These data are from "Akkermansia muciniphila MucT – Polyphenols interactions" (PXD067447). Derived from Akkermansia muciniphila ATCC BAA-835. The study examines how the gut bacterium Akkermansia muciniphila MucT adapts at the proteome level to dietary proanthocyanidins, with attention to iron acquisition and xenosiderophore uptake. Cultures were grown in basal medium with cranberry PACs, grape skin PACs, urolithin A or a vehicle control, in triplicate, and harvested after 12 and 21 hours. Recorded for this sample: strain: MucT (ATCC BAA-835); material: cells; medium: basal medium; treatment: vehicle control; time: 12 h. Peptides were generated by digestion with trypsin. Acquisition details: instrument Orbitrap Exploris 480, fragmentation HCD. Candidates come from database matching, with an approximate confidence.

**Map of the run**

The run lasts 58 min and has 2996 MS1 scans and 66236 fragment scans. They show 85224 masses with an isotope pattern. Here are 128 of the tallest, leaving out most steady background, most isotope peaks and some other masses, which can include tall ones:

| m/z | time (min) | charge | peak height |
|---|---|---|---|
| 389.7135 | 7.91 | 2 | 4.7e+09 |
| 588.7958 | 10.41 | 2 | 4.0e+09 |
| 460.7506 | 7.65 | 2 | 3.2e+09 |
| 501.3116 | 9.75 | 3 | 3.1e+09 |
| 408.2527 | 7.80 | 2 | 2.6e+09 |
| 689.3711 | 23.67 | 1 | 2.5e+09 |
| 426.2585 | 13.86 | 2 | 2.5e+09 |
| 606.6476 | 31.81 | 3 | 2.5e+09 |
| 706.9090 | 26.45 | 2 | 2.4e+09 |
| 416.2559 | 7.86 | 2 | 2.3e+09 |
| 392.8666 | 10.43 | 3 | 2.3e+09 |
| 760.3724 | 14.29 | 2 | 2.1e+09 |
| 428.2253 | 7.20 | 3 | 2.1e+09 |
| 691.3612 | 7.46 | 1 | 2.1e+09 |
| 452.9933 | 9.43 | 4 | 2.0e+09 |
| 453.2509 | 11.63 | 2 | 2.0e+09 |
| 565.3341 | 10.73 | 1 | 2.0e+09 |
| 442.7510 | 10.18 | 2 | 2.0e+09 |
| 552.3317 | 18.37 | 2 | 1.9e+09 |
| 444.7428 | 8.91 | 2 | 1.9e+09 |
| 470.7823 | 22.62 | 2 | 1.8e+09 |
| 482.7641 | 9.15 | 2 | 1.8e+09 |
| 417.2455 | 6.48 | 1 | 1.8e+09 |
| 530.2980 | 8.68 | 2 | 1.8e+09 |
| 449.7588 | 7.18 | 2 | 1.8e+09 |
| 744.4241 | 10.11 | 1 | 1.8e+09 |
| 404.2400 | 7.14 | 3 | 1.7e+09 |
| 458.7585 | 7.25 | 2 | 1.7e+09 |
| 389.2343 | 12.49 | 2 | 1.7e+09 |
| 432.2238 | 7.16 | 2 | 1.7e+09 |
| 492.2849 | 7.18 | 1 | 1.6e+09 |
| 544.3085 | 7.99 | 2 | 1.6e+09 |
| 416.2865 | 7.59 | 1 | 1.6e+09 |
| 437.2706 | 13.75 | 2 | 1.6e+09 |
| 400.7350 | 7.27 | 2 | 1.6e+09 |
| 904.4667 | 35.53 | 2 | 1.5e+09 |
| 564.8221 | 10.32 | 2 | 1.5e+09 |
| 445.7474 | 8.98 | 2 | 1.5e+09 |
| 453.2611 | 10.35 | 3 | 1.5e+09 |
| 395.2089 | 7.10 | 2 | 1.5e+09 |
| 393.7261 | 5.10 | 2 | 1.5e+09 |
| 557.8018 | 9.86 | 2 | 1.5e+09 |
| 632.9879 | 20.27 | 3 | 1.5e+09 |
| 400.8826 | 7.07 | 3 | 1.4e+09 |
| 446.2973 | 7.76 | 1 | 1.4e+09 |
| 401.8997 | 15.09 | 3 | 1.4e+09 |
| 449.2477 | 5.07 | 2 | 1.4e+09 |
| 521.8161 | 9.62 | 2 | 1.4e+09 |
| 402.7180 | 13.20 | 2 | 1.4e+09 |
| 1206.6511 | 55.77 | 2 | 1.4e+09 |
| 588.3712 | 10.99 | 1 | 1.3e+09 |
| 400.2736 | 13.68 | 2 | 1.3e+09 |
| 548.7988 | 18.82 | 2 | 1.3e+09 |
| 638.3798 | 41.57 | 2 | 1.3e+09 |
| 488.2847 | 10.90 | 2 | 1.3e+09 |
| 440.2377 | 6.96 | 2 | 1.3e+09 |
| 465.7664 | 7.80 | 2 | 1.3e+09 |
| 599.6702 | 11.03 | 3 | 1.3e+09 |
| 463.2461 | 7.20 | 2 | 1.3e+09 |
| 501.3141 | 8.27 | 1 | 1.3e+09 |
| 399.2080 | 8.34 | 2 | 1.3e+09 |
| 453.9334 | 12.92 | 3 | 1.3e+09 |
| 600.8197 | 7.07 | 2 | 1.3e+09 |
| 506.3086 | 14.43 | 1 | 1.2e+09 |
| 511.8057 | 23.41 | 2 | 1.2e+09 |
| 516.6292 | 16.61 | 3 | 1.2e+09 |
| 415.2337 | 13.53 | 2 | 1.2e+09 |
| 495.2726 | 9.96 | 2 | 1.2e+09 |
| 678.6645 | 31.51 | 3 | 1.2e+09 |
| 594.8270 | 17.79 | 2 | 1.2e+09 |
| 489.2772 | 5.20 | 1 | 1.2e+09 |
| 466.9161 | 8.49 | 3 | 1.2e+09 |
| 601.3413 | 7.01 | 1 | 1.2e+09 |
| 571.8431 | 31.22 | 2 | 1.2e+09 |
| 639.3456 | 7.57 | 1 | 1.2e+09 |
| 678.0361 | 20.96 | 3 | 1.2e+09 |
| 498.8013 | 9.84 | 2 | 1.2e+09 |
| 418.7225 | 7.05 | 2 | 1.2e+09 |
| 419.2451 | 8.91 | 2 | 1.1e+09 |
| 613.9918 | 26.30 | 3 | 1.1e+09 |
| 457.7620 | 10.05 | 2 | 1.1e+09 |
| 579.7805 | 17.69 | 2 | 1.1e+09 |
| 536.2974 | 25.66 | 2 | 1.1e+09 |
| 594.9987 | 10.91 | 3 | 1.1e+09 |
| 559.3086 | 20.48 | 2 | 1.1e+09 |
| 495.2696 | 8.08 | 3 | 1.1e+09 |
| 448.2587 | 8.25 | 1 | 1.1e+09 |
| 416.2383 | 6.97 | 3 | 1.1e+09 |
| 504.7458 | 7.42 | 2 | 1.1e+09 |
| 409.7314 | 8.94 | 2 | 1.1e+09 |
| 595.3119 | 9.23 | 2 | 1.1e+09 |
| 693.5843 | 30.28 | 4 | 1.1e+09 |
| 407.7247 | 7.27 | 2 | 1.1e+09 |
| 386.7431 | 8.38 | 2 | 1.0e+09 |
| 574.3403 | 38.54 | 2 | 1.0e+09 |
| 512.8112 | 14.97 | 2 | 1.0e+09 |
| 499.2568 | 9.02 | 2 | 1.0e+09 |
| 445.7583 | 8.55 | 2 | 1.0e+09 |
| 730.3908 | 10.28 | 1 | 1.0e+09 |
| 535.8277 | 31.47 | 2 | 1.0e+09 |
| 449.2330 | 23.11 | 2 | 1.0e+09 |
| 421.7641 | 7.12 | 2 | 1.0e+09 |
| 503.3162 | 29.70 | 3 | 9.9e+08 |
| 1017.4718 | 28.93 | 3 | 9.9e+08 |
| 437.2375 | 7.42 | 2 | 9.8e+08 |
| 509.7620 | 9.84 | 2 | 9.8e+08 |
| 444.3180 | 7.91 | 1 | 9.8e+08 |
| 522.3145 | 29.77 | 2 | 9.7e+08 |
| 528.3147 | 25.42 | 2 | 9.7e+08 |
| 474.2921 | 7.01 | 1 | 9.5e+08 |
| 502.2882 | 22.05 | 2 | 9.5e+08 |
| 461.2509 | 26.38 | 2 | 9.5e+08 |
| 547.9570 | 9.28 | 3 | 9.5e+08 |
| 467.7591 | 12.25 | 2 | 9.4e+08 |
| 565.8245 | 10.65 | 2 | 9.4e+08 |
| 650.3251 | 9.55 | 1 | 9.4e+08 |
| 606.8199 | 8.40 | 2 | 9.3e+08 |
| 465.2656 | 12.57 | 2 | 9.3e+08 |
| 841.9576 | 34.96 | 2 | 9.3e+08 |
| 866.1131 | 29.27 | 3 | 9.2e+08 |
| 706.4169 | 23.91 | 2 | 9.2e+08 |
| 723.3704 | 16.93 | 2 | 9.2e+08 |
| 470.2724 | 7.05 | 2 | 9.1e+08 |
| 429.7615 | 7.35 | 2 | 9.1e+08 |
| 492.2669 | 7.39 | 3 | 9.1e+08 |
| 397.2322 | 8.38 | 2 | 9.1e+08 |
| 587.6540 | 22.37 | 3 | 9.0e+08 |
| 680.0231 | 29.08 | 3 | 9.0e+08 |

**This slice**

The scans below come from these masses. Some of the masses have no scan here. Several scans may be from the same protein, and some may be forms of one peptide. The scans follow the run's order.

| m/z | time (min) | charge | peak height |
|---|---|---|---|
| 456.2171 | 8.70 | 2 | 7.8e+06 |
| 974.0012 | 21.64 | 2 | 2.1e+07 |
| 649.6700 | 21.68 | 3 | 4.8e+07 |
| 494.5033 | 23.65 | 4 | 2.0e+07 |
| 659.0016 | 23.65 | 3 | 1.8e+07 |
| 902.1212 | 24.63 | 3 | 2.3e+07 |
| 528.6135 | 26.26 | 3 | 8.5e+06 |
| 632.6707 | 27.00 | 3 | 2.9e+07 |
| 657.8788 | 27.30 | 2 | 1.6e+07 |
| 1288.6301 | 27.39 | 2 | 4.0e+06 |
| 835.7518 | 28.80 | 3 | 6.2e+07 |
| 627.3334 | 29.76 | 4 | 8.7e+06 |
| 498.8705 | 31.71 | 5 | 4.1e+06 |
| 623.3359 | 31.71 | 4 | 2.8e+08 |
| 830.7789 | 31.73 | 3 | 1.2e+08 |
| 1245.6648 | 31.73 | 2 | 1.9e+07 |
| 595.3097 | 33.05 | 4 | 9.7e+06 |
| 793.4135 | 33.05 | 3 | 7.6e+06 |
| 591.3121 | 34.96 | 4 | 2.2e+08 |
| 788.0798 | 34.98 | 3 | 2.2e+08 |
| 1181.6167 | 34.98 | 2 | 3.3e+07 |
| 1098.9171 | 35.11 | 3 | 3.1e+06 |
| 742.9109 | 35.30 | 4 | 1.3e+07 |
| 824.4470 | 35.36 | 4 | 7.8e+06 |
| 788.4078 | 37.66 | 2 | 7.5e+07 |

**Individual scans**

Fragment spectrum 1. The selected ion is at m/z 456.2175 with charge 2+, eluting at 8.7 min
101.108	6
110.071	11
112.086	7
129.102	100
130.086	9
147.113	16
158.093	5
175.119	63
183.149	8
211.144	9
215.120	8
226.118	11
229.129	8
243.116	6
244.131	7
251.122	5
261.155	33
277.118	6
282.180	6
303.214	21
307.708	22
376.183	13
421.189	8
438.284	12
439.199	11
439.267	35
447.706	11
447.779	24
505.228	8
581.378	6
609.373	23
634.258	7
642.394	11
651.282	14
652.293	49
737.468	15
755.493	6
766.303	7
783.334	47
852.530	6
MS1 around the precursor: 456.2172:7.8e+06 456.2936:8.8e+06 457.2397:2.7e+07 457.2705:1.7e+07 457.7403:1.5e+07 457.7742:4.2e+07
Best match: KMFEDNK
Est. probability: 99%
Next best: none
Source protein: Chaperone protein DnaK (dnaK, B2UKV6)
What each peak is:
147.113	y1
261.155	y2
376.183	y3
505.228	y4
652.293	y5
783.334	y6
651.282	b5
129.102	y1-H2O
130.086	y1-NH3
244.131	y2-NH3
766.303	y6-NH3
243.116	b2-NH3
634.258	b5-NH3
101.108	a1
447.706	prec-NH3(2+)

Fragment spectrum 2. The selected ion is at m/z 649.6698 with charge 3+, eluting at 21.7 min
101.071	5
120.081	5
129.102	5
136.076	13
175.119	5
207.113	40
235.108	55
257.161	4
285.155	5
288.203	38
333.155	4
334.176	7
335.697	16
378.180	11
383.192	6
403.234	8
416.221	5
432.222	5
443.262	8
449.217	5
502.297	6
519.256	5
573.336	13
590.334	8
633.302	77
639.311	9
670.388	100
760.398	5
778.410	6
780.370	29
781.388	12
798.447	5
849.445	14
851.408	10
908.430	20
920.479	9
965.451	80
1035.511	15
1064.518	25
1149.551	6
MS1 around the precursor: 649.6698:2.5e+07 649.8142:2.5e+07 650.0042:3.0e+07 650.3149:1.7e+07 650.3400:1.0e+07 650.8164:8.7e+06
Best match: KSQVFSTAADNQPAVDIR
Est. probability: 99%
Next best: none
Source protein: Chaperone protein DnaK (dnaK, B2UKV6)
What each peak is:
175.119	y1
288.203	y2
403.234	y3
502.297	y4
573.336	y5
670.388	y6
335.697	y6(2+)
798.447	y7
443.262	b4
590.334	b5
778.410	b7
849.445	b8
920.479	b9
1035.511	b10
1149.551	b11
639.311	b12(2+)
760.398	b7-H2O
416.221	b8-H2O(2+)
334.176	internal VFS
383.192	internal PAVD
101.071	Imm-Q
120.081	Imm-F

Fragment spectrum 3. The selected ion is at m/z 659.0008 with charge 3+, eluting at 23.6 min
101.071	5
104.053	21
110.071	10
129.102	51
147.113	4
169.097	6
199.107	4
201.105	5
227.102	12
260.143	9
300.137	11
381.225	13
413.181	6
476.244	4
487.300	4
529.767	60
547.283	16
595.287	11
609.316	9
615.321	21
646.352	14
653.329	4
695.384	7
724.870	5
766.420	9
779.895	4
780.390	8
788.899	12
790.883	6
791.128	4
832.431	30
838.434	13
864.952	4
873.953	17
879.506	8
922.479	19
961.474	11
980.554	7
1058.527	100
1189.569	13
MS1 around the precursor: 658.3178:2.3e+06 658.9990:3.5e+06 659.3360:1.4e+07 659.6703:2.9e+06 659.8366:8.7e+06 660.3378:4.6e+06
Best match: MPAVQEMAHTLAGKEPHK
Est. probability: 99%
Next best: none
Source protein: Chaperone protein DnaK (dnaK, B2UKV6)
What each peak is:
147.113	y1
381.225	y3
695.384	y6
766.420	y7
879.506	y8
980.554	y9
724.870	y13(2+)
788.899	y14(2+)
838.434	y15(2+)
873.953	y16(2+)
922.479	y17(2+)
615.321	y17(3+)
300.137	b3
129.102	y1-H2O
779.895	y14-H2O(2+)
780.390	y14-NH3(2+)
864.952	y16-H2O(2+)
201.105	a2
653.329	prec-NH3(3+)
101.071	Imm-Q
104.053	Imm-M
110.071	Imm-H
Further peaks fit a co-eluting peptide: KMPEWVAETAR (2+), giving b2 260.143, y4 476.244, y5 547.283, y6 646.352, y7 832.431, y8 961.474, y9 1058.527, y10 1189.569

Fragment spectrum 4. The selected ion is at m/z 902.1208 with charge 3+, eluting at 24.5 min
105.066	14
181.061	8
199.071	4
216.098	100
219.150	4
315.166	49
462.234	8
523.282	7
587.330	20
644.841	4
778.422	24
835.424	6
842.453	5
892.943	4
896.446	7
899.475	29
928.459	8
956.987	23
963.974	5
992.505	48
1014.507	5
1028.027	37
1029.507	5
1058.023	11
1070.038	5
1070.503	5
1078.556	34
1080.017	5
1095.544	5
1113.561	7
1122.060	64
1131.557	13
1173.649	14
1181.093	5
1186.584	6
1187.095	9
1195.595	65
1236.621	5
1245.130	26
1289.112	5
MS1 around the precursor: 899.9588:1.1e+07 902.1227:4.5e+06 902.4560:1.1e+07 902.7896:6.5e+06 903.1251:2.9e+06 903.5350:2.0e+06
Best match: SQVFSTAADNQPAVDIRIC(pam)QGERK
Est. probability: 60%
Next best: none
Source protein: Chaperone protein DnaK (dnaK, B2UKV6), if the peptide is right
What each peak is:
1173.649	y9
587.330	y9(2+)
644.841	y10(2+)
778.422	y13(2+)
842.453	y14(2+)
899.475	y15(2+)
956.987	y16(2+)
992.505	y17(2+)
1028.027	y18(2+)
1078.556	y19(2+)
1122.060	y20(2+)
1195.595	y21(2+)
1245.130	y22(2+)
216.098	b2
315.166	b3
462.234	b4
1070.038	y19-NH3(2+)
1113.561	y20-NH3(2+)
1186.584	y21-H2O(2+)
1187.095	y21-NH3(2+)
1236.621	y22-NH3(2+)
199.071	b2-NH3
896.446	prec-NH3(3+)

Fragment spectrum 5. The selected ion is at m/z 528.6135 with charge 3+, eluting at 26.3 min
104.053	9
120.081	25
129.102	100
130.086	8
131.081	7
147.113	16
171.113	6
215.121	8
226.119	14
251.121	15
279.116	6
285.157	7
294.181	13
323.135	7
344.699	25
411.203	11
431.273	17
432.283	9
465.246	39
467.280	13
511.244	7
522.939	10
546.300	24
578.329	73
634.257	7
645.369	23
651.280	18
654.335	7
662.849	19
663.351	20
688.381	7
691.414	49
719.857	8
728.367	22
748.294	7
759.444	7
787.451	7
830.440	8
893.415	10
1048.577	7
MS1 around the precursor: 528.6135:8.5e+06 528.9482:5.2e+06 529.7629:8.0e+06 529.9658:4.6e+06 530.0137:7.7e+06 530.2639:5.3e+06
Against scan 1, this peptide measures about 672.40 Da heavier. Recurring here: scan 1's b5 and y1. Moved by the same mass: that scan's y3 to 1048.577 (y9 here).
Best match: KMFEDNKLLGNFK
Est. probability: 99%
Next best: none
Source protein: Chaperone protein DnaK (dnaK, B2UKV6)
What each peak is:
147.113	y1
294.181	y2
465.246	y4
578.329	y5
691.414	y6
467.280	y8(2+)
1048.577	y9
662.849	y11(2+)
728.367	y12(2+)
651.280	b5
893.415	b7
129.102	y1-H2O
130.086	y1-NH3
654.335	y11-NH3(2+)
719.857	y12-NH3(2+)
634.257	b5-NH3
748.294	b6-NH3
522.939	prec-NH3(3+)
171.113	internal LG
251.121	internal MF-CO
279.116	internal MF
285.157	internal LGN
104.053	Imm-M
120.081	Imm-F
663.351	y11(2+) 13C

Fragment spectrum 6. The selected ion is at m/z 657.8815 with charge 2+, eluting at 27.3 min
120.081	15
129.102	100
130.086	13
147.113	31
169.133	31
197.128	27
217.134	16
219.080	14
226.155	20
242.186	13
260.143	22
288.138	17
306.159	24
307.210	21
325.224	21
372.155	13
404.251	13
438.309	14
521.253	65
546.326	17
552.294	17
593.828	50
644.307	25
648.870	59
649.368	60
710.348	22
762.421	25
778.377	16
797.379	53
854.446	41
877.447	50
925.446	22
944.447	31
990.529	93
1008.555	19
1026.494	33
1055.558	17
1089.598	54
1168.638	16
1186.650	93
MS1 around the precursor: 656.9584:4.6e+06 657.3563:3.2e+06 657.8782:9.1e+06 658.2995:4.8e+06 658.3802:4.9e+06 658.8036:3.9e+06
Best match: KPVLDCIAASGLK
Est. probability: 90%
Next best: none
Source protein: Chaperone protein DnaK (dnaK, B2UKV6)
What each peak is:
147.113	y1
404.251	y4
546.326	y6
762.421	y8
877.447	y9
990.529	y10
1089.598	y11
1186.650	y12
593.828	y12(2+)
226.155	b2
325.224	b3
438.309	b4
1055.558	b11
1168.638	b12
129.102	y1-H2O
130.086	y1-NH3
242.186	y2-H2O
307.210	b3-H2O
648.870	prec-H2O(2+)
649.368	prec-NH3(2+)
169.133	internal PV-CO
197.128	internal PV
288.138	internal CIA

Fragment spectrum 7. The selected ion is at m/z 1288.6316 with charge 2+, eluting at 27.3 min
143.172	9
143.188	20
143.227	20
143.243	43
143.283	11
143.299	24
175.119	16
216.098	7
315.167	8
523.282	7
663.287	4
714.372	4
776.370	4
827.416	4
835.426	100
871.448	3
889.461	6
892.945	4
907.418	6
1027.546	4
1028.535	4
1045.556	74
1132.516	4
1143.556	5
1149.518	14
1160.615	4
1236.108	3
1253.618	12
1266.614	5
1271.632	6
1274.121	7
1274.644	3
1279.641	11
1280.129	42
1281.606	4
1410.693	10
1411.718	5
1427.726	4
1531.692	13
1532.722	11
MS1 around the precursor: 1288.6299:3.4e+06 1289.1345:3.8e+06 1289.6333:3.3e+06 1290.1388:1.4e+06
Best match: SQVFSTAADNQPAVDIRIC(pam)QGER
Est. probability: 35%
Next best: none
Source protein: Chaperone protein DnaK (dnaK, B2UKV6), if the peptide is right
What each peak is:
175.119	y1
663.287	y5
776.370	y6
1045.556	y8
1427.726	y12
714.372	y12(2+)
835.426	y14(2+)
892.945	y15(2+)
216.098	b2
315.167	b3
907.418	b9
1149.518	b11
1531.692	b15
1027.546	y8-H2O
1028.535	y8-NH3
1143.556	y9-NH3
1410.693	y12-NH3
1236.108	y22-H2O(2+)
1279.641	prec-H2O(2+)
1280.129	prec-NH3(2+)

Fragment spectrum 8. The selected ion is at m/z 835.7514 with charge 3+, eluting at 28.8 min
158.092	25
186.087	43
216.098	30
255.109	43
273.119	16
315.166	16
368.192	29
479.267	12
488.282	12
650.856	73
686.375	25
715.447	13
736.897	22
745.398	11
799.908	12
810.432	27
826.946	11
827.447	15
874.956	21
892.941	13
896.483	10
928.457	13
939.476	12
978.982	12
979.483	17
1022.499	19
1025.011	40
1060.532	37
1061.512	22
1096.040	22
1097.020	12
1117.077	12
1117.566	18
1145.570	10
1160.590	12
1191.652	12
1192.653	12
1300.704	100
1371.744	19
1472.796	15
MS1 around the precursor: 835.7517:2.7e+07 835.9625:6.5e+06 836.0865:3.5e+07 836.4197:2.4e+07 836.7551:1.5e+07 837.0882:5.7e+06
Best match: SQVFSTAADNQPAVDIRICQGER
Est. probability: 90%
Next best: none
Source protein: Chaperone protein DnaK (dnaK, B2UKV6)
What each peak is:
799.908	y14(2+)
892.941	y16(2+)
928.457	y17(2+)
978.982	y18(2+)
1022.499	y19(2+)
1096.040	y20(2+)
1145.570	y21(2+)
216.098	b2
315.166	b3
158.092	y1-NH3
979.483	y18(2+) 13C

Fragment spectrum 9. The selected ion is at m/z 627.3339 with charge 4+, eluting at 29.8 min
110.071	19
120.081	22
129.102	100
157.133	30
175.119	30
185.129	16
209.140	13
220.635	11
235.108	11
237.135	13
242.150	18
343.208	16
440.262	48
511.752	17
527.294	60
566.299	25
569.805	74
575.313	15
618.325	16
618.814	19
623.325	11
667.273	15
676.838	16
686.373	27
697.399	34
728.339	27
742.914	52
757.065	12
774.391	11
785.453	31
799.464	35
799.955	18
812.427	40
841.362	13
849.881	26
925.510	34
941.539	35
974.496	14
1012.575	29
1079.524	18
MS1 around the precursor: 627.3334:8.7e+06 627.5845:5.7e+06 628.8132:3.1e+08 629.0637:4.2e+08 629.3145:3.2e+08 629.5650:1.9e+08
Best match: KM(ox)FEDNKLLGNFKLDGISPAPR
Est. probability: 99%
Next best: none
Source protein: Chaperone protein DnaK (dnaK, B2UKV6)
What each peak is:
175.119	y1
343.208	y3
440.262	y4
220.635	y4(2+)
527.294	y5
697.399	y7
812.427	y8
925.510	y9
686.373	y13(2+)
742.914	y14(2+)
799.464	y15(2+)
667.273	b5
511.752	b8(2+)
120.081	Imm-F
Further peaks fit a co-eluting peptide: AAVAGVDLTLPAR (2+), giving b3 242.150, y7 785.453, y9 941.539, y10 1012.575

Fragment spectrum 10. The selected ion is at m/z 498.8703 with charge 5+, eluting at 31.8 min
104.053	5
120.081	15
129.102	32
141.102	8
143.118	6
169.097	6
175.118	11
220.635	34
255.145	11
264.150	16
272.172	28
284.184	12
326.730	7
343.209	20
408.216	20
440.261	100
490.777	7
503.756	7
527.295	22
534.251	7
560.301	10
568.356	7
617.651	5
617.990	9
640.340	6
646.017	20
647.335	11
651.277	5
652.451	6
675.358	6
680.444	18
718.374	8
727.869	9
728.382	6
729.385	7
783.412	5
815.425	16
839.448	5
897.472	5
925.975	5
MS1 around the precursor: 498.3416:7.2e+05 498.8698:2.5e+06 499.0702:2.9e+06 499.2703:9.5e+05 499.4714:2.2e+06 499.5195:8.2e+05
Relative to scan 9, this peptide measures about 15.99 Da lighter. Recurring here: that scan's y1, y3, y4, y4(2+) and y5. Moved by the same mass, divided by the ion's charge: that scan's b5 to 651.277, b8(2+) to 503.756.
Best match: KMFEDNKLLGNFKLDGISPAPR
Est. probability: 99%
Next best: none
Source protein: Chaperone protein DnaK (dnaK, B2UKV6)
What each peak is:
175.118	y1
272.172	y2
343.209	y3
440.261	y4
220.635	y4(2+)
527.295	y5
264.150	y5(2+)
651.277	b5
503.756	b8(2+)
560.301	b9(2+)
783.412	b13(2+)
897.472	b15(2+)
925.975	b16(2+)
617.651	b16(3+)
255.145	y2-NH3
141.102	internal PA-CO
169.097	internal PA
104.053	Imm-M
120.081	Imm-F
617.990	b16(3+) 13C
Further peaks fit a co-eluting peptide: SIRLPIPALTEER (3+), giving y4 534.251, y5 647.335, b6 680.444, y6 718.374, y7 815.425

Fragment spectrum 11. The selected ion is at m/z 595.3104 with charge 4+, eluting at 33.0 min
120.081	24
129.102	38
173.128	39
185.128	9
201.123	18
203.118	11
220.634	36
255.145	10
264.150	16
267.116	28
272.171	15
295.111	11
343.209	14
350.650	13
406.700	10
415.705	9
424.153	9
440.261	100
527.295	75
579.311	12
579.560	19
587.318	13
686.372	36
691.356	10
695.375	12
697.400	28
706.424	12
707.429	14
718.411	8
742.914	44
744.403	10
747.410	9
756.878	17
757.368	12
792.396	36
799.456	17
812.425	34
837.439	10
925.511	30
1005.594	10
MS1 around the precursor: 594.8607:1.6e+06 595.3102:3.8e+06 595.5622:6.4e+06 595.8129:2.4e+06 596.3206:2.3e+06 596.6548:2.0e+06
Against scan 9, this peptide measures about 128.09 Da lighter. The peaks in common include that scan's y4(2+), y5, y7, y8, y9, y13(2+), y14(2+) and y15(2+).
Best match: M(ox)FEDNKLLGNFKLDGISPAPR
Est. probability: 99%
Next best: none
Source protein: Chaperone protein DnaK (dnaK, B2UKV6)
What each peak is:
272.171	y2
343.209	y3
440.261	y4
220.634	y4(2+)
527.295	y5
264.150	y5(2+)
697.400	y7
812.425	y8
925.511	y9
686.372	y13(2+)
742.914	y14(2+)
799.456	y15(2+)
695.375	y19(3+)
744.403	y20(3+)
295.111	b2
424.153	b3
255.145	y2-NH3
267.116	a2
579.311	prec-CH4SO(4+)
173.128	internal IS-CO
201.123	internal IS
120.081	Imm-F
579.560	prec-CH4SO(4+) 13C

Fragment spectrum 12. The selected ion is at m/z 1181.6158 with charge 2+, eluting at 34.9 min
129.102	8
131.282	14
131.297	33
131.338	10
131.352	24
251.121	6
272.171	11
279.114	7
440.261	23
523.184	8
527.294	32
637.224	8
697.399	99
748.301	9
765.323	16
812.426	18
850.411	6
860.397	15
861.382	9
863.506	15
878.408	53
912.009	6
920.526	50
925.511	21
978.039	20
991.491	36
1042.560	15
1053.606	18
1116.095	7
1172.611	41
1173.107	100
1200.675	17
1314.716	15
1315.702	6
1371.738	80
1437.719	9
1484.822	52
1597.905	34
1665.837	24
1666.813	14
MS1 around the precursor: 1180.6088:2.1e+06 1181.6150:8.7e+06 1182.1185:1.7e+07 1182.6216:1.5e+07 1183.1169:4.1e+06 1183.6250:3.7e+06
Against scan 11, this peptide measures about 16.00 Da lighter. Recurring here: scan 11's y2, y4, y5, y7, y8 and y9. Shifted by that mass: that scan's b2 to 279.114.
Best match: MFEDNKLLGNFKLDGISPAPR
Est. probability: 99%
Next best: none
Source protein: Chaperone protein DnaK (dnaK, B2UKV6)
What each peak is:
272.171	y2
440.261	y4
527.294	y5
697.399	y7
812.426	y8
925.511	y9
1053.606	y10
1200.675	y11
1314.716	y12
1371.738	y13
1484.822	y14
1597.905	y15
863.506	y16(2+)
920.526	y17(2+)
978.039	y18(2+)
1042.560	y19(2+)
1116.095	y20(2+)
279.114	b2
523.184	b4
637.224	b5
765.323	b6
878.408	b7
991.491	b8
1437.719	b12
1665.837	b14
912.009	y17-NH3(2+)
748.301	b6-NH3
860.397	b7-H2O
861.382	b7-NH3
251.121	a2
850.411	a7
1172.611	prec-H2O(2+)
1173.107	prec-NH3(2+)

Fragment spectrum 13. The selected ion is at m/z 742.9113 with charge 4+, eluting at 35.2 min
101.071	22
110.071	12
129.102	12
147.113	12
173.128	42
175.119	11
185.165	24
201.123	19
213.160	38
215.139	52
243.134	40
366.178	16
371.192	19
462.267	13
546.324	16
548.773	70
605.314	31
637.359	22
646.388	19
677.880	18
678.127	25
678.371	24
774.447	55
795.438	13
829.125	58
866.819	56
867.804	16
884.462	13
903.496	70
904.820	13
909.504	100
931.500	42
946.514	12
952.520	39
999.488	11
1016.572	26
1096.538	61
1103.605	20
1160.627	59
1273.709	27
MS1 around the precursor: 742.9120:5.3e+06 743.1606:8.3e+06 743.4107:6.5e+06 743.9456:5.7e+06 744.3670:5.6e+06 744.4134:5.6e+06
Best match: LEQLTEDLLDRTRKPVLDC(pam)IAASGLK
Est. probability: 30%
Next best: none
Source protein: Chaperone protein DnaK (dnaK, B2UKV6), if the peptide is right
What each peak is:
147.113	y1
546.324	y6
1160.627	y11
795.438	y21(3+)
829.125	y22(3+)
866.819	y23(3+)
909.504	y24(3+)
952.520	y25(3+)
243.134	b2
371.192	b3
129.102	y1-H2O
215.139	a2
101.071	Imm-Q

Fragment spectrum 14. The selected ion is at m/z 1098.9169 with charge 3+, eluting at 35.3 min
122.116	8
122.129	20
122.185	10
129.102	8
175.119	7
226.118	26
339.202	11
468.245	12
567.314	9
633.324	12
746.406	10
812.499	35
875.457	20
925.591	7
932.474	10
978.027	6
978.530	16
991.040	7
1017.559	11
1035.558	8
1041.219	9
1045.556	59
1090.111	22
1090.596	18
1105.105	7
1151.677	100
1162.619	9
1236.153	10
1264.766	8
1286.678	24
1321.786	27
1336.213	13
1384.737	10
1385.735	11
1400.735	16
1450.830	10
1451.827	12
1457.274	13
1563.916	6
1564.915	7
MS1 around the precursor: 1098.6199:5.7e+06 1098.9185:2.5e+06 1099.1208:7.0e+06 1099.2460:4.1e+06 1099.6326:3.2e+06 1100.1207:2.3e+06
Best match: GVPQIEVTFDIDANGILHVSAKDKGTGKEQK
Est. probability: 90%
Next best: none
Source protein: Chaperone protein DnaK (dnaK, B2UKV6)
What each peak is:
991.040	y19(2+)
1105.105	y21(2+)
1162.619	y22(2+)
1236.153	y23(2+)
1286.678	y24(2+)
1336.213	y25(2+)
1400.735	y26(2+)
1457.274	y27(2+)
129.102	a2
Further peaks fit a co-eluting peptide: KIFEDLEGLPEIPEKVALR (2+), giving y1 175.119, b5 633.324, b6 746.406, y7 812.499, b7 875.457, y8 925.591, b8 932.474, b9 1045.556, y10 1151.677, y11 1264.766, y12 1321.786, b12 1384.737, y13 1450.830, y14 1563.916

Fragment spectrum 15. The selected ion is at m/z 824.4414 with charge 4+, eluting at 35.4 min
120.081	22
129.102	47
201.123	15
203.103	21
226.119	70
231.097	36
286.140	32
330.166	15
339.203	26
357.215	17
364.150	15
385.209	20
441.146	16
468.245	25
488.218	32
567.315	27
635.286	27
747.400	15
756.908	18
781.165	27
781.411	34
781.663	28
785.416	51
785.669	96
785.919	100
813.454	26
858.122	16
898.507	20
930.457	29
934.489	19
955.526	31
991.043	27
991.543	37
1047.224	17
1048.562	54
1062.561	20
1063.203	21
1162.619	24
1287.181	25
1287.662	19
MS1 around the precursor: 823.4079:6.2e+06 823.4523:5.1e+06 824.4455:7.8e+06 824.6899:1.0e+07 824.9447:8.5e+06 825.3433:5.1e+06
Best match: GVPQIEVTFDIDANGILHVSAKDKGTGKEQK
Est. probability: 90%
Next best: none
Source protein: Chaperone protein DnaK (dnaK, B2UKV6)
What each peak is:
747.400	y7
756.908	y14(2+)
813.454	y15(2+)
898.507	y17(2+)
955.526	y18(2+)
991.043	y19(2+)
1048.562	y20(2+)
1162.619	y22(2+)
858.122	y24(3+)
785.416	y29(4+)
129.102	a2
330.166	internal EVT
339.203	internal PQI
364.150	internal TFD
468.245	internal PQIE
567.315	internal PQIEV
120.081	Imm-F
785.669	y29(4+) 13C
785.919	y29(4+) 13C2
991.543	y19(2+) 13C

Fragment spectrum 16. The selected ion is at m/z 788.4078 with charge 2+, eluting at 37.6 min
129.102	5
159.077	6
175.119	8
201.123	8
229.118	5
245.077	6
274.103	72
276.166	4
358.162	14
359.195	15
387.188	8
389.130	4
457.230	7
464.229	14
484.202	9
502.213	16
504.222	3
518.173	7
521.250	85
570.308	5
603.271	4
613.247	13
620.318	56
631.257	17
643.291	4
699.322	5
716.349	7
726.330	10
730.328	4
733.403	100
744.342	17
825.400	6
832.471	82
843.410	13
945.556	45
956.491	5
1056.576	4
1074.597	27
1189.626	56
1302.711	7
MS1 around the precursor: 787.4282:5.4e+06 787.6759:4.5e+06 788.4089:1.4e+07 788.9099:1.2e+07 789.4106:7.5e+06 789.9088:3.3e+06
Best match: TGDIDELVLVGGMTR
Est. probability: 99%
Next best: none
Source protein: Chaperone protein DnaK (dnaK, B2UKV6)
What each peak is:
175.119	y1
276.166	y2
464.229	y4
521.250	y5
620.318	y6
733.403	y7
832.471	y8
945.556	y9
1074.597	y10
1189.626	y11
1302.711	y12
159.077	b2
274.103	b3
387.188	b4
502.213	b5
631.257	b6
744.342	b7
843.410	b8
956.491	b9
504.222	y5-NH3
484.202	b5-H2O
613.247	b6-H2O
726.330	b7-H2O
825.400	b8-H2O
359.195	a4
716.349	a7
201.123	internal DI-CO
229.118	internal DI
245.077	internal DE
358.162	internal IDE
457.230	internal DELV

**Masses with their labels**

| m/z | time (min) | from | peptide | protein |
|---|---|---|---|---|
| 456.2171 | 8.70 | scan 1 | KMFEDNK | dnaK |
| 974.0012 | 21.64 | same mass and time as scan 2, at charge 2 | KSQVFSTAADNQPAVDIR | dnaK |
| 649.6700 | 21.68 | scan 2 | KSQVFSTAADNQPAVDIR | dnaK |
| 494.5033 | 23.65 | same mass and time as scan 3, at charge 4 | MPAVQEMAHTLAGKEPHK | dnaK |
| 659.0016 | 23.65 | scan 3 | MPAVQEMAHTLAGKEPHK | dnaK |
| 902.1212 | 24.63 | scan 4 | SQVFSTAADNQPAVDIRIC(pam)QGERK (uncertain) | dnaK, if the peptide is right |
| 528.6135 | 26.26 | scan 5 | KMFEDNKLLGNFK | dnaK |
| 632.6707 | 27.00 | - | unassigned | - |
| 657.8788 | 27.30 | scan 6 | KPVLDCIAASGLK | dnaK |
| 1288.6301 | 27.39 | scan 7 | SQVFSTAADNQPAVDIRIC(pam)QGER (only a guess) | dnaK, if the peptide is right |
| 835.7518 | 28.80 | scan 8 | SQVFSTAADNQPAVDIRICQGER | dnaK |
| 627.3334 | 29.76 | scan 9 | KM(ox)FEDNKLLGNFKLDGISPAPR | dnaK |
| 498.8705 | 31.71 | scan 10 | KMFEDNKLLGNFKLDGISPAPR | dnaK |
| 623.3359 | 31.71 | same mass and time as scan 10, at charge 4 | KMFEDNKLLGNFKLDGISPAPR | dnaK |
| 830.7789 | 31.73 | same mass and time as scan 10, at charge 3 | KMFEDNKLLGNFKLDGISPAPR | dnaK |
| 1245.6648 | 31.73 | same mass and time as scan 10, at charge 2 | KMFEDNKLLGNFKLDGISPAPR | dnaK |
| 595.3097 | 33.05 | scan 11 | M(ox)FEDNKLLGNFKLDGISPAPR | dnaK |
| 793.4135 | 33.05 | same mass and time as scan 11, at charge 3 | M(ox)FEDNKLLGNFKLDGISPAPR | dnaK |
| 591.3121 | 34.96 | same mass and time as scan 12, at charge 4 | MFEDNKLLGNFKLDGISPAPR | dnaK |
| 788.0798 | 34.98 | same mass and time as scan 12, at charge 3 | MFEDNKLLGNFKLDGISPAPR | dnaK |
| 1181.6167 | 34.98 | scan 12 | MFEDNKLLGNFKLDGISPAPR | dnaK |
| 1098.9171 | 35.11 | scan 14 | GVPQIEVTFDIDANGILHVSAKDKGTGKEQK | dnaK |
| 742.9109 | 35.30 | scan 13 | LEQLTEDLLDRTRKPVLDC(pam)IAASGLK (only a guess) | dnaK, if the peptide is right |
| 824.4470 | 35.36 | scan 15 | GVPQIEVTFDIDANGILHVSAKDKGTGKEQK | dnaK |
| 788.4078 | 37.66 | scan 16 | TGDIDELVLVGGMTR | dnaK |

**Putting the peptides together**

- Scans 1, 2, 3, 5, 6, 8, 9, 10, 11, 12, 14, 15 and 16: 10 peptides of Chaperone protein DnaK (dnaK, B2UKV6). These scans cover residues 315-360 and 419-495 of its 642 residues. Scans 4, 7 and 13 may belong here too.